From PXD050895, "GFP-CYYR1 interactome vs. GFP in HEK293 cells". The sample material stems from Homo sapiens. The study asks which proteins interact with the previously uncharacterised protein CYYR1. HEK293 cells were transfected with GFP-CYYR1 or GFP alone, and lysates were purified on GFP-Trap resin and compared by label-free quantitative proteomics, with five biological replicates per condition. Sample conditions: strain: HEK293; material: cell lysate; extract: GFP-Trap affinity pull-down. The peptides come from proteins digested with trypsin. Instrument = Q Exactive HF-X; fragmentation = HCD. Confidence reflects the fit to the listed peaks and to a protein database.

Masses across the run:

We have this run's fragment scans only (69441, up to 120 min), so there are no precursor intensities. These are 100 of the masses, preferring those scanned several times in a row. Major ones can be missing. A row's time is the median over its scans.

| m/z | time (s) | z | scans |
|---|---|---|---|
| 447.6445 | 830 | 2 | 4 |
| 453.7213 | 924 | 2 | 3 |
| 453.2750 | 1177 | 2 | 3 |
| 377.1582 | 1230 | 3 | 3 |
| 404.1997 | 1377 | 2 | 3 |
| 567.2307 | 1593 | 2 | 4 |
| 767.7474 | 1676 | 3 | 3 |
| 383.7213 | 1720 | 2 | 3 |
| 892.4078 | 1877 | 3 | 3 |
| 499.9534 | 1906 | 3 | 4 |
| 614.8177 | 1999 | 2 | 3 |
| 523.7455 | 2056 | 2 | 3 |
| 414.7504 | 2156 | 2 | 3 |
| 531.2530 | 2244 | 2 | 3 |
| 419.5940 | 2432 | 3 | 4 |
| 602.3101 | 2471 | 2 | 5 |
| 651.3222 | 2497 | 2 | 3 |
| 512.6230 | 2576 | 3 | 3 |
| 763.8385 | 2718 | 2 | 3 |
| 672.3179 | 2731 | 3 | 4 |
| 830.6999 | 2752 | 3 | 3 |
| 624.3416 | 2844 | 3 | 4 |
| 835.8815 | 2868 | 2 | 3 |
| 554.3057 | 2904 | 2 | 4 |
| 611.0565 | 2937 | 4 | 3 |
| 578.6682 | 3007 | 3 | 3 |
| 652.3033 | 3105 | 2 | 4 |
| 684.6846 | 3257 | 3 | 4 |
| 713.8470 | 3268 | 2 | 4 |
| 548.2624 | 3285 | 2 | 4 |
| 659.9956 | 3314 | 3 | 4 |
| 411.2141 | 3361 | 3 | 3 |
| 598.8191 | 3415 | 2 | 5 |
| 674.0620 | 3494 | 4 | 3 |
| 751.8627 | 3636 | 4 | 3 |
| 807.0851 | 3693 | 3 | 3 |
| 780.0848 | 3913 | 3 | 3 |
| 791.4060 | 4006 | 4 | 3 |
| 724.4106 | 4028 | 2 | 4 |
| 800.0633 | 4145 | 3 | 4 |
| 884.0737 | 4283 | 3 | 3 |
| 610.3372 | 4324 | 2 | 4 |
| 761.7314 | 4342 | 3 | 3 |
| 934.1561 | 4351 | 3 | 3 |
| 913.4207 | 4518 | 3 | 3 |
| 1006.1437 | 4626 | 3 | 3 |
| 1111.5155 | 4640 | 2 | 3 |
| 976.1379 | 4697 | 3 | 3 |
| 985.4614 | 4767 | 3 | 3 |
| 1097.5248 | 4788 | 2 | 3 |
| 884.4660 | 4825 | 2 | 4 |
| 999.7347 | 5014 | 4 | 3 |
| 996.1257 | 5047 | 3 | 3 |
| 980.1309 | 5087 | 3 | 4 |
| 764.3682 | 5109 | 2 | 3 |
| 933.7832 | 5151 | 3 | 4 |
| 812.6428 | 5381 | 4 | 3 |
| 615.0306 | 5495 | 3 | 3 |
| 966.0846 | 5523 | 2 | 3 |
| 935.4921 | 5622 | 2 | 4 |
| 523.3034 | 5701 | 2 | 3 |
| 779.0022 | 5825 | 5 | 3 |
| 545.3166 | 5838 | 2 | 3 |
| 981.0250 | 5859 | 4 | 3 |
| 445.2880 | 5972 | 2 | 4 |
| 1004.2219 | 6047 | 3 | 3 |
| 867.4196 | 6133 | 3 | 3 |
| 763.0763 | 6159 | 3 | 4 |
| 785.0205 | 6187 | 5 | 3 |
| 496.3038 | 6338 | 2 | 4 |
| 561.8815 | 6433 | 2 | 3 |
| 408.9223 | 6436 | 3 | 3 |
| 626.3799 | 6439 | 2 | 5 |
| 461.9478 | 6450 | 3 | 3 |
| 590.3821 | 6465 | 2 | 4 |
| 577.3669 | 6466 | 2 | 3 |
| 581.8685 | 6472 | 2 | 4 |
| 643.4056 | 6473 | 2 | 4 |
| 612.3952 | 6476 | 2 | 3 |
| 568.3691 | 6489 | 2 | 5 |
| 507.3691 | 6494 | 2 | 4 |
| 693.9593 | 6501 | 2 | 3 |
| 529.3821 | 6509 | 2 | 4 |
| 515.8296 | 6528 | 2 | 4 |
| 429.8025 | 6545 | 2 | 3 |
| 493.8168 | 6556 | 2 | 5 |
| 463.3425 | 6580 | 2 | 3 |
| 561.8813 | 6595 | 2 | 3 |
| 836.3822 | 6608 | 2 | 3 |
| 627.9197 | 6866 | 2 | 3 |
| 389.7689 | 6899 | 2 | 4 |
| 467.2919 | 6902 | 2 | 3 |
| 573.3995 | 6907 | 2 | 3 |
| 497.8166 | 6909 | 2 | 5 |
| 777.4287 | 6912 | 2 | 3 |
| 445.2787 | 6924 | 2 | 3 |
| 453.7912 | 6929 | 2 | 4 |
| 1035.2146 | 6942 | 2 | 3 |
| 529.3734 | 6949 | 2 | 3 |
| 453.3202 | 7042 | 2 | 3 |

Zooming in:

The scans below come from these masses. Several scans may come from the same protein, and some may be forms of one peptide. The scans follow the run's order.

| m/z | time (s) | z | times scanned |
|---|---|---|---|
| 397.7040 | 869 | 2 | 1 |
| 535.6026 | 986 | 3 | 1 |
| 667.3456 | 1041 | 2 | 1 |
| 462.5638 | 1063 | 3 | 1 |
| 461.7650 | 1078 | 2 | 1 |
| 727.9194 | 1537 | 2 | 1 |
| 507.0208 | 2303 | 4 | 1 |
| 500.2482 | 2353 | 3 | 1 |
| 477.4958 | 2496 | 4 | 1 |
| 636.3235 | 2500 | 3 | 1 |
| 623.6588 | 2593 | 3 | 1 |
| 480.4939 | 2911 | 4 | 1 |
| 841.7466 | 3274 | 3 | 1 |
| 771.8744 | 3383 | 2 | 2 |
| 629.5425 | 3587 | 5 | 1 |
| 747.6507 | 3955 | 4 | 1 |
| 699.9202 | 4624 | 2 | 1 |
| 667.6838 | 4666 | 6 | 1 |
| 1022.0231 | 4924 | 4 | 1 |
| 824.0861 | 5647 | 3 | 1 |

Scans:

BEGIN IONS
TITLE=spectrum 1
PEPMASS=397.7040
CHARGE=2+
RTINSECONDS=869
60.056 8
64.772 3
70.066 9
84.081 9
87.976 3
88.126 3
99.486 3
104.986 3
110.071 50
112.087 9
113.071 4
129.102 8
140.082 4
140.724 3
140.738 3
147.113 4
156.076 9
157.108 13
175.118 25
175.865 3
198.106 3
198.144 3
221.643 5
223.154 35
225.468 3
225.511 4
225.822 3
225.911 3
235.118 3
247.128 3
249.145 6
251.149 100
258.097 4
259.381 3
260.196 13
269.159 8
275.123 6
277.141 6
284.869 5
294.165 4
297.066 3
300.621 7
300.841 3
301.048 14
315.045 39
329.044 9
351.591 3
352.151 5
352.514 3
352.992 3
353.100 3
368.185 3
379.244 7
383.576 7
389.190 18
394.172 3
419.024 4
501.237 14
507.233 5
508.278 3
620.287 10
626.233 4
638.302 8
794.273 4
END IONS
Candidates, best first:
1. RHPGGDR [0.85]
Source protein: La-related protein 1 (LARP1, Q6PKG0)
Assignments:
- 70.066: immonium P
- 110.071: immonium H
- 112.087: immonium R-NH3
- 157.108: y1-H2O
- 175.118: y1
- 277.141: b2-NH3
- 294.165: b2
- 389.190: precursor-NH3(2+)
- 501.237: y5
- 620.287: b6
- 638.302: y6

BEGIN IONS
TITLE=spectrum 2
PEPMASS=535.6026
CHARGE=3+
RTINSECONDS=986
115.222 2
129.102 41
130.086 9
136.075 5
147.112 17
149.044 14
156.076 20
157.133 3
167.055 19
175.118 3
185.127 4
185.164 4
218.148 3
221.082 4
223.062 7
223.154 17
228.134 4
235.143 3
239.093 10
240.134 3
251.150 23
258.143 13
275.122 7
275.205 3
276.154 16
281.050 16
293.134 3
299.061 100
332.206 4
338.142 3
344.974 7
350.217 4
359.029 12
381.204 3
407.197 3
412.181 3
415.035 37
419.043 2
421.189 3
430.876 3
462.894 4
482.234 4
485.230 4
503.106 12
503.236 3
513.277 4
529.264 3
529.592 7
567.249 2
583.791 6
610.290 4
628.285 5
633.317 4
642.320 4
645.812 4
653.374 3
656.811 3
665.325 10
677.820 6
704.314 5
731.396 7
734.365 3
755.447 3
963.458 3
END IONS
Candidates, best first:
1. HLVYESDKNKDEK [0.99]
Source protein: Reticulocalbin-1 (RCN1, Q15293)
Assignments:
- 129.102: y1-H2O
- 130.086: y1-NH3
- 136.075: immonium Y
- 147.112: y1
- 223.154: a2
- 251.150: b2
- 258.143: y2-H2O
- 276.154: y2
- 332.206: b3-H2O
- 350.217: b3
- 381.204: y6(2+)
- 482.234: y8(2+)
- 513.277: b4
- 529.592: precursor-H2O(3+)
- 628.285: y10(2+)
- 633.317: y5
- 642.320: b5
- 656.811: b11-NH3(2+)
- 665.325: b11(2+)
- 677.820: y11(2+)
- 734.365: y12(2+)
- 963.458: y8

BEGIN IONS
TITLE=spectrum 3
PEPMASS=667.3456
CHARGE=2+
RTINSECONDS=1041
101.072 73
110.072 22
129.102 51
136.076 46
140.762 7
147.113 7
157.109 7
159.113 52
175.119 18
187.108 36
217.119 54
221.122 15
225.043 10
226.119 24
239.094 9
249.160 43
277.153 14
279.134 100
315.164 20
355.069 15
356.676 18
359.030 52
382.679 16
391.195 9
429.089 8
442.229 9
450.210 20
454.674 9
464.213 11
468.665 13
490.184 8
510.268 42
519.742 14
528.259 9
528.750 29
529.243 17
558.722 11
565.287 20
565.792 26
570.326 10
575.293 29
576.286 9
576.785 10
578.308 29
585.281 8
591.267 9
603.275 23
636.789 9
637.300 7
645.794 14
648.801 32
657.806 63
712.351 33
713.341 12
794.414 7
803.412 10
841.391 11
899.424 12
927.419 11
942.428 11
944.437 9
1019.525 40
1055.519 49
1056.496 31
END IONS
Candidates, best first:
1. SVQPQSHKPQPT [0.99]
Source protein: La-related protein 1 (LARP1, Q6PKG0)
Assignments:
- 101.072: immonium Q
- 110.072: immonium H
- 159.113: a2
- 187.108: b2
- 217.119: y2
- 315.164: b3
- 442.229: y4
- 450.210: internal PQSH
- 510.268: y9(2+)
- 565.287: y10-H2O(2+)
- 565.792: y10-H2O(2+) iso1
- 570.326: y5
- 578.308: internal PQSHK
- 794.414: y7
- 1019.525: y9

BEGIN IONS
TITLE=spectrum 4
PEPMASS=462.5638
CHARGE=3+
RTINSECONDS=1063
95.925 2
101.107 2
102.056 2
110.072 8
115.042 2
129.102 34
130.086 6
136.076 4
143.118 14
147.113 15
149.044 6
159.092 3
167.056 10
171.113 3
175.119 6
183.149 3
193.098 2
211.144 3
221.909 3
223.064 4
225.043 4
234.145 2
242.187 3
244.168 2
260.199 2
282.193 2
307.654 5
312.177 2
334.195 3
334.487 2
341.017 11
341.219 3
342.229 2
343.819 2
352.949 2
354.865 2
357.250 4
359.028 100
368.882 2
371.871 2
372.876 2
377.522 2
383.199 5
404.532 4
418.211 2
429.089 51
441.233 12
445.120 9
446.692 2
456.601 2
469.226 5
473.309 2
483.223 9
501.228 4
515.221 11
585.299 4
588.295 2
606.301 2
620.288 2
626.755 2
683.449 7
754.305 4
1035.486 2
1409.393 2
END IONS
Candidates, best first:
1. RRGEDMM[Oxidation]HPLK [0.45]
2. RRGEDM[Oxidation]MHPLK [0.45]
The doubt is over which residue is modified.
Source protein: DnaJ homolog subfamily A member 2 (DNAJA2, O60884)
Assignments, assuming the first:
- 101.107: immonium K
- 102.056: immonium E
- 110.072: immonium H
- 129.102: y1-H2O
- 130.086: y1-NH3
- 147.113: y1
- 242.187: y2-H2O
- 260.199: y2
- 307.654: b5(2+)
- 357.250: y3
- 441.233: precursor-CH4SO(3+)
- 446.692: b7(2+)
- 515.221: b8(2+)
- 620.288: b10(2+)

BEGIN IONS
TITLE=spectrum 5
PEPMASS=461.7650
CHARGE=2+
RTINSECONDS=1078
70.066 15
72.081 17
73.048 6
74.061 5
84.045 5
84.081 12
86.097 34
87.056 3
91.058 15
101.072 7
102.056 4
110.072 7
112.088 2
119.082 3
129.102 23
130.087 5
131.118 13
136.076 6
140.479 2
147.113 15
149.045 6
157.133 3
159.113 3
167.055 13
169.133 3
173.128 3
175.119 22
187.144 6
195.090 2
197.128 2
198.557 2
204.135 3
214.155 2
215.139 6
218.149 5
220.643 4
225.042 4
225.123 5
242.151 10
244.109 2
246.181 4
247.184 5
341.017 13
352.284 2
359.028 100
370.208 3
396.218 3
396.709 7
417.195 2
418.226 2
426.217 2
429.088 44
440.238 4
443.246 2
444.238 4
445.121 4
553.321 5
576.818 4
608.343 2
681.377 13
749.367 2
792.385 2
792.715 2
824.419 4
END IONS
Candidates, best first:
1. LQQLQHR [0.95]
Source protein: ATP-dependent DNA helicase DDX11 (DDX11, Q96FC9) (or a close relative)
Assignments:
- 84.045: immonium Q-NH3
- 86.097: immonium L/I
- 101.072: immonium Q
- 110.072: immonium H
- 112.088: immonium R-NH3
- 175.119: y1
- 214.155: a2
- 225.123: b2-NH3
- 242.151: b2
- 370.208: b3
- 396.709: y6-NH3(2+)
- 440.238: y3
- 553.321: y4
- 681.377: y5

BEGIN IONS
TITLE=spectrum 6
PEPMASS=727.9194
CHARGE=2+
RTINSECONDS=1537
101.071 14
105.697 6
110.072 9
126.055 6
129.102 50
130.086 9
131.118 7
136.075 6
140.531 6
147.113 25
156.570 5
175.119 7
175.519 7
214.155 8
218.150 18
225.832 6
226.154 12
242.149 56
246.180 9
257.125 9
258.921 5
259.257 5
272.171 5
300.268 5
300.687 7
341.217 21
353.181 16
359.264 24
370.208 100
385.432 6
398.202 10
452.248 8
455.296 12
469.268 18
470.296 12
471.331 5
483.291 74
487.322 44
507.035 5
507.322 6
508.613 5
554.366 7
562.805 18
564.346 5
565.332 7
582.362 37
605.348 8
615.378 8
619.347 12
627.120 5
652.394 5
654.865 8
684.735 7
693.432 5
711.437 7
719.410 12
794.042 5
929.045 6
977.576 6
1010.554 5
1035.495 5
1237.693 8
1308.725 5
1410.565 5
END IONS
Candidates, best first:
1. KVGIRETPENLAK [0.90]
Source protein: Phenylalanine--tRNA ligase beta subunit (FARSB, Q9NSD9)
Assignments:
- 129.102: y1-H2O
- 130.086: y1-NH3
- 147.113: y1
- 218.150: y2
- 562.805: b10(2+)
- 619.347: b11(2+)
- 654.865: b12(2+)
- 719.410: precursor-NH3(2+)
- 1010.554: b9
- 1237.693: b11
- 1308.725: b12

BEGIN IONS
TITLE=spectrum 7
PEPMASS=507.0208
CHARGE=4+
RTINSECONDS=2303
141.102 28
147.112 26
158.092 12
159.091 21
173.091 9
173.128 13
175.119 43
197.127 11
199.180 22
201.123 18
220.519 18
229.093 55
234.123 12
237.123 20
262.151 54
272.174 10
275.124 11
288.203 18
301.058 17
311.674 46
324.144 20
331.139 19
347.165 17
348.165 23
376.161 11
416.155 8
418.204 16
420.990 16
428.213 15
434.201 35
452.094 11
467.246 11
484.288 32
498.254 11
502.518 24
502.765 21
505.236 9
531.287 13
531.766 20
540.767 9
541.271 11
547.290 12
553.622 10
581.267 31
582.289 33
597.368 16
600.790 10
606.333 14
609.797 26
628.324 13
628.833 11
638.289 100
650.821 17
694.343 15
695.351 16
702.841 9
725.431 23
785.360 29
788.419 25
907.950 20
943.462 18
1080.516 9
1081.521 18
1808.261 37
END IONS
Candidates, best first:
1. RIVDLQHTEVPDAYRGR [0.99]
Source protein: Protein NATD1 (NATD1, Q8N6N6)
Assignments:
- 158.092: y1-NH3
- 175.119: y1
- 311.674: y5(2+)
- 467.246: y8(2+)
- 484.288: b4
- 502.518: precursor-H2O(4+)
- 502.765: precursor-NH3(4+)
- 531.766: y9(2+)
- 582.289: y10(2+)
- 597.368: b5
- 650.821: y11(2+)
- 725.431: b6

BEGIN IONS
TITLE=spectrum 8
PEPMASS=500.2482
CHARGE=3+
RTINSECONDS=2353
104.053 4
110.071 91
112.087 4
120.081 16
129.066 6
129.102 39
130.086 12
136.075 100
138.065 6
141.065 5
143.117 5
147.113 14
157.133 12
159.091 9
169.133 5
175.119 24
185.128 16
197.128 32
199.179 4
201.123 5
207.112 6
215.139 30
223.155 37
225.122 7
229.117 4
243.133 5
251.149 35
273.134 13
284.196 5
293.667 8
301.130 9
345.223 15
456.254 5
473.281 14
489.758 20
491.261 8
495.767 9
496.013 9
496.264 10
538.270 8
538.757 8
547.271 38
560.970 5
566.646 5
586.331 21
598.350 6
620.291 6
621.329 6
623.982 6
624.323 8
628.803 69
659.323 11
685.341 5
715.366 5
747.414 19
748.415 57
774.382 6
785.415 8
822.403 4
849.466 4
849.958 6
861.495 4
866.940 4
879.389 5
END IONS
Candidates, best first:
1. ELYDRYGEQGLR [0.99]
Source protein: DnaJ homolog subfamily A member 2 (DNAJA2, O60884)
Assignments:
- 112.087: immonium R-NH3
- 136.075: immonium Y
- 175.119: y1
- 215.139: a2
- 225.122: b2-H2O
- 243.133: b2
- 345.223: y3
- 456.254: y4-NH3
- 473.281: y4
- 489.758: y8(2+)
- 538.270: y9-H2O(2+)
- 538.757: y9-NH3(2+)
- 547.271: y9(2+)
- 620.291: y10-NH3(2+)
- 628.803: y10(2+)
- 685.341: y11(2+)
- 822.403: y7
- 879.389: b7-H2O

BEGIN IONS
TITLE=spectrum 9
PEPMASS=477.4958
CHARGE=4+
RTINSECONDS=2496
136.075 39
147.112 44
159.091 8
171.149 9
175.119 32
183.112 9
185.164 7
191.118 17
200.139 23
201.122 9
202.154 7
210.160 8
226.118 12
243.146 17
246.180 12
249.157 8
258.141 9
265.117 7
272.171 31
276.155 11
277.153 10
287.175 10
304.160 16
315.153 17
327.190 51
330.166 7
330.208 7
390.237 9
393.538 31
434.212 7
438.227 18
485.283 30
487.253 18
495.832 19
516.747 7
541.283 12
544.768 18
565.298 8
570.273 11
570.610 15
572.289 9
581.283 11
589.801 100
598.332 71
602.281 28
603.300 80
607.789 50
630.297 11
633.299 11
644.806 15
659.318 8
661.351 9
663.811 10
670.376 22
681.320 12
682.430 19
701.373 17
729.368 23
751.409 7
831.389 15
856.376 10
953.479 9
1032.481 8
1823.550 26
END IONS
Candidates, best first:
1. VVRGEGMPQYRNPFEK [0.99]
Source protein: DnaJ homolog subfamily A member 2 (DNAJA2, O60884)
Assignments:
- 136.075: immonium Y
- 147.112: y1
- 171.149: a2
- 258.141: y2-H2O
- 276.155: y2
- 393.538: y9(3+)
- 434.212: internal YRN
- 541.283: y8(2+)
- 570.273: y14(3+)
- 570.610: y14(3+) iso1
- 581.283: y9-NH3(2+)
- 589.801: y9(2+)
- 598.332: b6
- 603.300: y15(3+)
- 701.373: a7
- 729.368: b7
- 953.479: y7

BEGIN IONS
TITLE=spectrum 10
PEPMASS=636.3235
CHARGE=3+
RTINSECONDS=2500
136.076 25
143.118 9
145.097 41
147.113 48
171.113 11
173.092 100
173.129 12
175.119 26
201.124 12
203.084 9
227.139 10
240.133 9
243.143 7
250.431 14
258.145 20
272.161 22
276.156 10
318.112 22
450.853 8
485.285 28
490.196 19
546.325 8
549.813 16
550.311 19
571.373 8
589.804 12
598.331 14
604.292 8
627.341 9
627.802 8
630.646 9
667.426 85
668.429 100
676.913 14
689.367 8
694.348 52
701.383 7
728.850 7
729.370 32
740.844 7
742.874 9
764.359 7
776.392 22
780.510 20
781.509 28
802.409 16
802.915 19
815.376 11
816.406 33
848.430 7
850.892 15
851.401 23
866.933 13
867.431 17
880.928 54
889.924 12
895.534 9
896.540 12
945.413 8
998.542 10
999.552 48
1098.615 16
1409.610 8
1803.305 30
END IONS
The same neutral mass as scan 9, at another charge and at about the same time. Shared peaks include that scan's b6, b7, y1, y2 and y9(2+).
Candidates, best first:
1. VVRGEGMPQYRNPFEK [0.90]
Source protein: DnaJ homolog subfamily A member 2 (DNAJA2, O60884)
Assignments:
- 136.076: immonium Y
- 147.113: y1
- 258.145: y2-H2O
- 276.156: y2
- 318.112: internal EGM
- 589.804: y9(2+)
- 598.331: b6
- 630.646: precursor-NH3(3+)
- 694.348: b12(2+)
- 729.370: b7
- 742.874: b13(2+)
- 816.406: b14(2+)
- 880.928: b15(2+)
Likely interfering peptide: TAVCDIPPRGLK, 2+, precursor 635.35. Ions: b2 173.092, b3 272.161, b5 490.196, y6 667.426, y7 780.510, y8 895.534, y9 998.542

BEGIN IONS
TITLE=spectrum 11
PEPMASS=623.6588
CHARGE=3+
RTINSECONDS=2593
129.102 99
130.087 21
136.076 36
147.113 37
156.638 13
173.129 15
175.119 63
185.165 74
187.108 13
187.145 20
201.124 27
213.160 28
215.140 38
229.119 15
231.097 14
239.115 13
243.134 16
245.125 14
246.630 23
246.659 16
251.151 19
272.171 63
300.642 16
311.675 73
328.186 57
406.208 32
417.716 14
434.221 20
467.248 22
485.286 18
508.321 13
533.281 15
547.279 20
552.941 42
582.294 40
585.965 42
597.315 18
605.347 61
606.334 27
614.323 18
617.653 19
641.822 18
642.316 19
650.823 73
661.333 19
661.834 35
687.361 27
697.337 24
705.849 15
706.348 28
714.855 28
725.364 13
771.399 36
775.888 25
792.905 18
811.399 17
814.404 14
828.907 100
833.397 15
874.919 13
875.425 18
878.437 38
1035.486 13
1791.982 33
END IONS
Compared with scan 7, this peptide measures about 156.10 Da lighter. Recurring here: that scan's y1, y5(2+), y8(2+), y10(2+) and y11(2+). Moved by the same mass: that scan's b4 to 328.186 (b3 here).
Candidates, best first:
1. IVDLQHTEVPDAYRGR [0.99]
Source protein: Protein NATD1 (NATD1, Q8N6N6)
Assignments:
- 136.076: immonium Y
- 175.119: y1
- 185.165: a2
- 201.124: internal DL-CO
- 213.160: b2
- 229.119: internal DL
- 231.097: internal TE
- 239.115: internal HT
- 311.675: y5(2+)
- 328.186: b3
- 417.716: y7(2+)
- 467.248: y8(2+)
- 552.941: y14(3+)
- 582.294: y10(2+)
- 585.965: y15(3+)
- 617.653: precursor-H2O(3+)
- 641.822: y11-H2O(2+)
- 642.316: y11-NH3(2+)
- 650.823: y11(2+)
- 705.849: y12-H2O(2+)
- 714.855: y12(2+)
- 771.399: y13(2+)
- 828.907: y14(2+)
- 878.437: y15(2+)

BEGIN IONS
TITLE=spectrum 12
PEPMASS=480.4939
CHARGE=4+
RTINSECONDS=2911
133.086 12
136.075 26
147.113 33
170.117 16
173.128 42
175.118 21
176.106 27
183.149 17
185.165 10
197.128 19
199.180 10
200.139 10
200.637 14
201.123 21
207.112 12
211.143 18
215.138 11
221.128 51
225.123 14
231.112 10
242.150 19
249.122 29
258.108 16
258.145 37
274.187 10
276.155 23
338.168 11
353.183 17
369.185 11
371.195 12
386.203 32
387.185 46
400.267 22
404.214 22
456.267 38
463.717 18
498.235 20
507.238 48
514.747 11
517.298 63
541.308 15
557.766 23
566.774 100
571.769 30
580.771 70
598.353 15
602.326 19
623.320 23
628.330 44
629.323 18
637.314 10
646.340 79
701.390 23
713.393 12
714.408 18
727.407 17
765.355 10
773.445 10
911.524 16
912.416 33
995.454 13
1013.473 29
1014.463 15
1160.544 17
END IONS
Candidates, best first:
1. FTKDRYDSFIELQEK [0.99]
Source protein: Phenylalanine--tRNA ligase beta subunit (FARSB, Q9NSD9)
Assignments:
- 136.075: immonium Y
- 147.113: y1
- 221.128: a2
- 231.112: b2-H2O
- 242.150: internal LQ
- 249.122: b2
- 258.108: internal QE
- 258.145: y2-H2O
- 276.155: y2
- 353.183: internal ELQ-H2O
- 371.195: internal ELQ
- 386.203: y3-H2O
- 387.185: y3-NH3
- 404.214: y3
- 463.717: b7(2+)
- 498.235: b8-H2O(2+)
- 507.238: b8(2+)
- 517.298: y4
- 571.769: b9-H2O(2+)
- 580.771: b9(2+)
- 628.330: y5-H2O
- 637.314: b10(2+)
- 646.340: y5
- 995.454: b8-H2O
- 1013.473: b8
- 1160.544: b9

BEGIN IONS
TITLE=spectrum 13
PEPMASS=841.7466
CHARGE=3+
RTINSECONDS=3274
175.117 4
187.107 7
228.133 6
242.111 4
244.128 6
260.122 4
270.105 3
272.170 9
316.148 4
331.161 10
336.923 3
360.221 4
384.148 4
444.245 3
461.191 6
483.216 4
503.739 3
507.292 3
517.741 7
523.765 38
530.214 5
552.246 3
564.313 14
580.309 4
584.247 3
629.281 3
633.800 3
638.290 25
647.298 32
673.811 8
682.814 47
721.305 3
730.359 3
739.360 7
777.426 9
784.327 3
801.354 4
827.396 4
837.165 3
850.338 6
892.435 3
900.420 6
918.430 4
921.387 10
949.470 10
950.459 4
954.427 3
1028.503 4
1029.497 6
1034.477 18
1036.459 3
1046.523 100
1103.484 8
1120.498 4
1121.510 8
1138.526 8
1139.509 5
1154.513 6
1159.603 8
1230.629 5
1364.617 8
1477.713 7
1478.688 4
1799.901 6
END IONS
Candidates, best first: unidentified

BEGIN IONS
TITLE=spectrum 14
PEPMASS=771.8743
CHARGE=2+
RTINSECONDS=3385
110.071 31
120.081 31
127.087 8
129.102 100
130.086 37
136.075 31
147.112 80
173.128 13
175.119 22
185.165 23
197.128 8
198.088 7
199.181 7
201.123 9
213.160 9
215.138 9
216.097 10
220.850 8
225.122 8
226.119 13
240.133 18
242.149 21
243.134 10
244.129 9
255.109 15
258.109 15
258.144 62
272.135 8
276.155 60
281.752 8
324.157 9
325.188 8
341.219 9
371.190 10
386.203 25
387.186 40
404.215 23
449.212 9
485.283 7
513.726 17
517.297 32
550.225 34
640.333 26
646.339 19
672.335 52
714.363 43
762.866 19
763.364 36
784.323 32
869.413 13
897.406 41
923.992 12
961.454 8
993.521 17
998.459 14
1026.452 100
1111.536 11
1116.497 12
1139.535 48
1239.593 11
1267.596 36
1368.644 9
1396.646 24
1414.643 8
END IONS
Against scan 12, this peptide measures about 376.21 Da lighter. The peaks in common include that scan's y1, y2, y3, y4 and y5. Moved by the same mass, divided by the ion's charge: that scan's b9 to 784.323 (b6 here), b10(2+) to 449.212 (b7(2+) here).
Candidates, best first:
1. DRYDSFIELQEK [0.99]
Source protein: Phenylalanine--tRNA ligase beta subunit (FARSB, Q9NSD9)
Assignments:
- 120.081: immonium F
- 129.102: y1-H2O
- 130.086: y1-NH3
- 136.075: immonium Y
- 147.112: y1
- 215.138: internal IE-CO
- 225.122: internal IE-H2O
- 242.149: internal LQ
- 243.134: internal IE
- 255.109: b2-NH3
- 258.109: internal QE
- 258.144: y2-H2O
- 272.135: b2
- 276.155: y2
- 371.190: internal ELQ
- 386.203: y3-H2O
- 387.186: y3-NH3
- 404.215: y3
- 449.212: b7(2+)
- 513.726: b8(2+)
- 517.297: y4
- 550.225: b4
- 646.339: y5
- 714.363: y11(2+)
- 762.866: precursor-H2O(2+)
- 763.364: precursor-NH3(2+)
- 784.323: b6
- 869.413: a7
- 897.406: b7
- 993.521: y8
- 998.459: a8
- 1026.452: b8
- 1111.536: a9
- 1139.535: b9
- 1239.593: a10
- 1267.596: b10
- 1368.644: a11
- 1396.646: b11

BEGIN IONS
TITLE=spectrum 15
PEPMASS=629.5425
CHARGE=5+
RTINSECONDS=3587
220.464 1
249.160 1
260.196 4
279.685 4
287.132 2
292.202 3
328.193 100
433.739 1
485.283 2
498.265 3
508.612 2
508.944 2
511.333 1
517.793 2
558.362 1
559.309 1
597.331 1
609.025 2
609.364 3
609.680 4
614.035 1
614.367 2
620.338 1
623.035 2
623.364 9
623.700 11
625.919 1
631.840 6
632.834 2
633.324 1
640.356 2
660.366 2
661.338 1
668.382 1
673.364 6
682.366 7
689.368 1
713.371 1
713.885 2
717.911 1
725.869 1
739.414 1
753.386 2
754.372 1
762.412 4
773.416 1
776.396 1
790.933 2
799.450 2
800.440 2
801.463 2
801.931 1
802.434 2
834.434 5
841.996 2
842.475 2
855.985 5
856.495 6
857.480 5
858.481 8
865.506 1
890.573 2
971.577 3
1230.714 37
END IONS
Candidates, best first:
1. RALVAIGTHDLDTLSGPFTYTAKRPSDIK [0.90]
Source protein: Phenylalanine--tRNA ligase beta subunit (FARSB, Q9NSD9)
Assignments:
- 260.196: y2
- 508.612: y13(3+)
- 508.944: y13(3+) iso1
- 511.333: b5
- 517.793: b10(2+)
- 559.309: y5
- 631.840: b12(2+)
- 640.356: y11(2+)
- 673.364: b13-H2O(2+)
- 682.366: b13(2+)
- 713.885: y12(2+)
- 762.412: y13(2+)
- 773.416: b15-H2O(2+)
- 790.933: y14(2+)
- 801.931: b16-H2O(2+)
- 802.434: b16-NH3(2+)
- 834.434: y15(2+)

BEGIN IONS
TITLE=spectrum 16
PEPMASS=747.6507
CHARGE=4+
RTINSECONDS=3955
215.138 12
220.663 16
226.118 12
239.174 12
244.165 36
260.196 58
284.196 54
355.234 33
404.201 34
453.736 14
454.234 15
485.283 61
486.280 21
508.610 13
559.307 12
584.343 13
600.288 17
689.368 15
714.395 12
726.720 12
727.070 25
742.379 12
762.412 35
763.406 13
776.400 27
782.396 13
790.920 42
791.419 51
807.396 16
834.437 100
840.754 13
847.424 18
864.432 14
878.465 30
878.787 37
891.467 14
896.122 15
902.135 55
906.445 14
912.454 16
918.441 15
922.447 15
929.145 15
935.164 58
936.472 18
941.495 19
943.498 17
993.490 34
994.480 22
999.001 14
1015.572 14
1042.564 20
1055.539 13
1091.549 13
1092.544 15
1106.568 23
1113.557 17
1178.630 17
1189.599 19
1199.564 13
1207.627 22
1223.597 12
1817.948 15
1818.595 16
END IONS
Relative to scan 15, this peptide measures about 156.10 Da lighter. Shared peaks include scan 15's y2, y5, y13(2+), y13(3+), y14(2+) and y15(2+). Shifted by that mass: scan 15's b5 to 355.234 (b4 here).
Candidates, best first:
1. ALVAIGTHDLDTLSGPFTYTAKRPSDIK [0.99]
Source protein: Phenylalanine--tRNA ligase beta subunit (FARSB, Q9NSD9)
Assignments:
- 215.138: internal TL
- 260.196: y2
- 284.196: b3
- 355.234: b4
- 508.610: y13(3+)
- 559.307: y5
- 742.379: y20(3+)
- 762.412: y13(2+)
- 782.396: y14-NH3(2+)
- 790.920: y14(2+)
- 791.419: y14(2+) iso1
- 834.437: y15(2+)
- 840.754: y23(3+)
- 878.465: b9
- 902.135: y25(3+)
- 935.164: y26(3+)
- 941.495: y17(2+)
- 999.001: y18(2+)
- 1015.572: y9
- 1055.539: y19(2+)
- 1106.568: b11
- 1178.630: y10
- 1189.599: b12-H2O
- 1207.627: b12
- 1223.597: y22-NH3(2+)

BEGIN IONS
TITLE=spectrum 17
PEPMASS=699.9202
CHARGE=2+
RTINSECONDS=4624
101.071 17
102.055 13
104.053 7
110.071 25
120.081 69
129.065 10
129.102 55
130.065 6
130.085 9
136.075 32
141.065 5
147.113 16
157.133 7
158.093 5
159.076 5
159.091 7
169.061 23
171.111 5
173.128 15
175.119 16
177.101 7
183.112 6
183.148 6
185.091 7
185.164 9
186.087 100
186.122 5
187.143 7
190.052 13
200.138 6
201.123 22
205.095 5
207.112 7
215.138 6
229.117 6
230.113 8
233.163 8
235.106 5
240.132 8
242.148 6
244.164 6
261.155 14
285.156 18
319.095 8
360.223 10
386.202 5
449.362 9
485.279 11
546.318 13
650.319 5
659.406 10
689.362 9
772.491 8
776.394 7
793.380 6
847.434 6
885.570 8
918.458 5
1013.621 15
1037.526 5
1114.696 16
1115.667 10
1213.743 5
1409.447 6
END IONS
Candidates, best first:
1. GQVTGALLLSVVGGK [0.99]
Source protein: ATP-dependent DNA helicase DDX11 (DDX11, Q96FC9)
Assignments:
- 101.071: immonium Q
- 129.102: y1-H2O
- 130.085: y1-NH3
- 147.113: y1
- 158.093: a2
- 169.061: b2-NH3
- 186.087: b2
- 186.122: y2-H2O
- 230.113: internal TGA
- 242.148: internal GAL
- 261.155: y3
- 285.156: b3
- 360.223: y4
- 386.202: b4
- 546.318: y6
- 659.406: y7
- 772.491: y8
- 885.570: y9
- 1013.621: y11
- 1213.743: y13

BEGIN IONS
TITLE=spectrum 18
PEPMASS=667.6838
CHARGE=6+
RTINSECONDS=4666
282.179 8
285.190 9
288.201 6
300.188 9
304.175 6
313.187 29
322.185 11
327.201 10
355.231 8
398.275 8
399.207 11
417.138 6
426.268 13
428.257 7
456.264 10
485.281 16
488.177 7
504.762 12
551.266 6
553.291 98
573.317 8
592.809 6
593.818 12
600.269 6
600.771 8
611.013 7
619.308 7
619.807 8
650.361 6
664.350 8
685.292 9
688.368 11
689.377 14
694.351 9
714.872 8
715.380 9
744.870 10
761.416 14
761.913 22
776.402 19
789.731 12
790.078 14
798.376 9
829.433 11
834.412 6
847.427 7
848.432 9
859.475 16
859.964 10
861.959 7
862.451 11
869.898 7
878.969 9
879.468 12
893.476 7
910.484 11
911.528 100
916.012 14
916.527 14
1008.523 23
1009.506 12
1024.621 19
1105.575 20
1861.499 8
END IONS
Candidates, best first:
1. HYLHIIENKPLYPVIYDSNGVVLSMPPIINGDHSR [0.90]
Source protein: Phenylalanine--tRNA ligase beta subunit (FARSB, Q9NSD9)
Assignments:
- 282.179: internal VLS-H2O
- 300.188: internal VLS
- 399.207: y3
- 504.762: y9(2+)
- 551.266: b4
- 553.291: y10(2+)
- 573.317: b14(3+)
- 611.013: b15(3+)
- 664.350: b5
- 685.292: y6
- 761.416: b12(2+)
- 761.913: b12(2+) iso1
- 789.731: b20(3+)
- 798.376: y7
- 859.475: b14(2+)
- 893.476: b23(3+)
- 916.012: b15(2+)
- 1008.523: y9
- 1105.575: y10
- 1861.499: b33-H2O(2+)

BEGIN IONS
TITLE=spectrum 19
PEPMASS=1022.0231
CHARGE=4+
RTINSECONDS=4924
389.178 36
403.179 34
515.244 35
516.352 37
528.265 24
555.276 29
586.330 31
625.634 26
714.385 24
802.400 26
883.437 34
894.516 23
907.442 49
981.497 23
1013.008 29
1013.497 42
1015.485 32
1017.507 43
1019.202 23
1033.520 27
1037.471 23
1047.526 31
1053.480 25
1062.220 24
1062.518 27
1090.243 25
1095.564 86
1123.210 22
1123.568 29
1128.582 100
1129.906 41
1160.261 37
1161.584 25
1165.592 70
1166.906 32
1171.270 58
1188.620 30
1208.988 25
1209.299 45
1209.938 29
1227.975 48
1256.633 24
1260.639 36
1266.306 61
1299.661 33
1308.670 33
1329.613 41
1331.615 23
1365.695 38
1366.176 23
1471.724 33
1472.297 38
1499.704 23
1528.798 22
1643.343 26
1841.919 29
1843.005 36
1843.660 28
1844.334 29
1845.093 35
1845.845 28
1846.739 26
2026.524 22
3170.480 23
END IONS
Candidates, best first:
1. STVDGLQVTQLNVDHTTENEDELFRLSQLGLDAGKIK selected as M+1 [0.35]
2. STVDGLQVTQLN[Deamidated]VDHTTENEDELFRLSQLGLDAGKIK [0.25]
3. STVDGLQVTQ[Deamidated]LNVDHTTENEDELFRLSQLGLDAGKIK [0.15]
Source protein: TGF-beta-activated kinase 1 and MAP3K7-binding protein 1 (TAB1, Q15750), if the peptide is right
Assignments, assuming the first:
- 403.179: b4
- 516.352: y5
- 555.276: b6-H2O
- 883.437: b9-H2O
- 894.516: y16(2+)
- 981.497: y26(3+)
- 1017.507: precursor-NH3(4+)
- 1019.202: y27(3+)
- 1095.564: y29(3+)
- 1128.582: y30(3+)
- 1171.270: y31(3+)
- 1188.620: y21(2+)
- 1208.988: y32(3+)
- 1227.975: y33(3+)
- 1256.633: b12
- 1266.306: y34(3+)
- 1471.724: y26(2+)
- 3170.480: b28

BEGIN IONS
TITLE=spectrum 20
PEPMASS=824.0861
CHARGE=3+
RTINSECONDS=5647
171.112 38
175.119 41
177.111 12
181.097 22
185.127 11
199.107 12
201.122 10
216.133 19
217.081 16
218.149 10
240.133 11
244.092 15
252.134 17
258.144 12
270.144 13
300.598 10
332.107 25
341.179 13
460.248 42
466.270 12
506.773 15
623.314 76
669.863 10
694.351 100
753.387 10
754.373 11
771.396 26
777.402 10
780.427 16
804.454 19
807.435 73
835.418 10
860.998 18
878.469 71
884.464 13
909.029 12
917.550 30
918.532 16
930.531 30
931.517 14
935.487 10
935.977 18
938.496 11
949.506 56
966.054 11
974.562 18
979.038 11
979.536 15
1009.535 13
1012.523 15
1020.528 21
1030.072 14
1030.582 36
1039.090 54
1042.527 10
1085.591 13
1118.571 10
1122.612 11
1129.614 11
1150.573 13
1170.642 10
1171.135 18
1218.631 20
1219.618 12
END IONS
Candidates, best first:
1. GLSEDVSISKFFDDPM[Oxidation]LLELAK [0.90]
Source protein: 116 kDa U5 small nuclear ribonucleoprotein component (EFTUD2, Q15029)
Assignments:
- 171.112: b2
- 201.122: y2-NH3
- 218.149: y2
- 240.133: b3-H2O
- 258.144: b3
- 835.418: y14(2+)
- 930.531: y8
- 935.487: y16(2+)
- 1042.527: y18(2+)
- 1118.571: y20-CH4SO(2+)
- 1150.573: y20(2+)
Likely interfering peptide: QATKDAGVIAGLNVLRIINEPTAAAIAYGLDR, 4+, precursor 824.46. Ions: y1 175.119, y4 460.248, y5 623.314, y6 694.351, b8 771.396, y7 807.435, y8 878.469, y9 949.506

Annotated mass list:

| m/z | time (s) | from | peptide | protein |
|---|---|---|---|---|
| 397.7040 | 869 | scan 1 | RHPGGDR | LARP1 |
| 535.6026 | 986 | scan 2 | HLVYESDKNKDEK | RCN1 |
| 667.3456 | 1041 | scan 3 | SVQPQSHKPQPT | LARP1 |
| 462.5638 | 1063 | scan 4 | RRGEDMM[Oxidation]HPLK (site uncertain) | DNAJA2 |
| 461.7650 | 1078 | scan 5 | LQQLQHR | DDX11 (or a close relative) |
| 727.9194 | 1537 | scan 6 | KVGIRETPENLAK | FARSB |
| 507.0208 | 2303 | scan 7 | RIVDLQHTEVPDAYRGR | NATD1 |
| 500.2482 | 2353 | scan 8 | ELYDRYGEQGLR | DNAJA2 |
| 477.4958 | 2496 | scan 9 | VVRGEGMPQYRNPFEK | DNAJA2 |
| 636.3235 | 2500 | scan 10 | VVRGEGMPQYRNPFEK | DNAJA2 |
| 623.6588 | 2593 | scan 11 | IVDLQHTEVPDAYRGR | NATD1 |
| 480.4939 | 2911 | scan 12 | FTKDRYDSFIELQEK | FARSB |
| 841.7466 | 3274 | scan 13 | unknown | - |
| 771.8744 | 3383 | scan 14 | DRYDSFIELQEK | FARSB |
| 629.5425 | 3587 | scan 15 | RALVAIGTHDLDTLSGPFTYTAKRPSDIK | FARSB |
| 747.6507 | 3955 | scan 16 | ALVAIGTHDLDTLSGPFTYTAKRPSDIK | FARSB |
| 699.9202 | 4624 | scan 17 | GQVTGALLLSVVGGK | DDX11 |
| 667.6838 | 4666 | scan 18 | HYLHIIENKPLYPVIYDSNGVVLSMPPIINGDHSR | FARSB |
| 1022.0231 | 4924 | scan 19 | STVDGLQVTQLNVDHTTENEDELFRLSQLGLDAGKIK selected as M+1 (only a guess) | TAB1, if the peptide is right |
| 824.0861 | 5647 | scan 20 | GLSEDVSISKFFDDPM[Oxidation]LLELAK | EFTUD2 |

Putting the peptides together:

- Scans 1 and 3: 2 peptides of La-related protein 1 (LARP1, Q6PKG0). These scans cover residues 186-197 and 655-661 of its 1096 residues.
- Scans 4, 8, 9 and 10: 3 peptides of DnaJ homolog subfamily A member 2 (DNAJA2, O60884). These scans cover residues 64-75, 111-121 and 311-326 of its 412 residues.
- Scans 5 and 17: 2 peptides of ATP-dependent DNA helicase DDX11 (DDX11, Q96FC9). These scans cover residues 144-150 and 764-778 of its 970 residues. 1 of the peptides could also come from a close relative.
- Scans 6, 12, 14, 15, 16 and 18: 6 peptides of Phenylalanine--tRNA ligase beta subunit (FARSB, Q9NSD9). These scans cover residues 131-145, 154-182, 209-243 and 317-329 of its 589 residues.
- Scans 7 and 11: 2 peptides of Protein NATD1 (NATD1, Q8N6N6). These scans cover residues 51-67 of its 113 residues.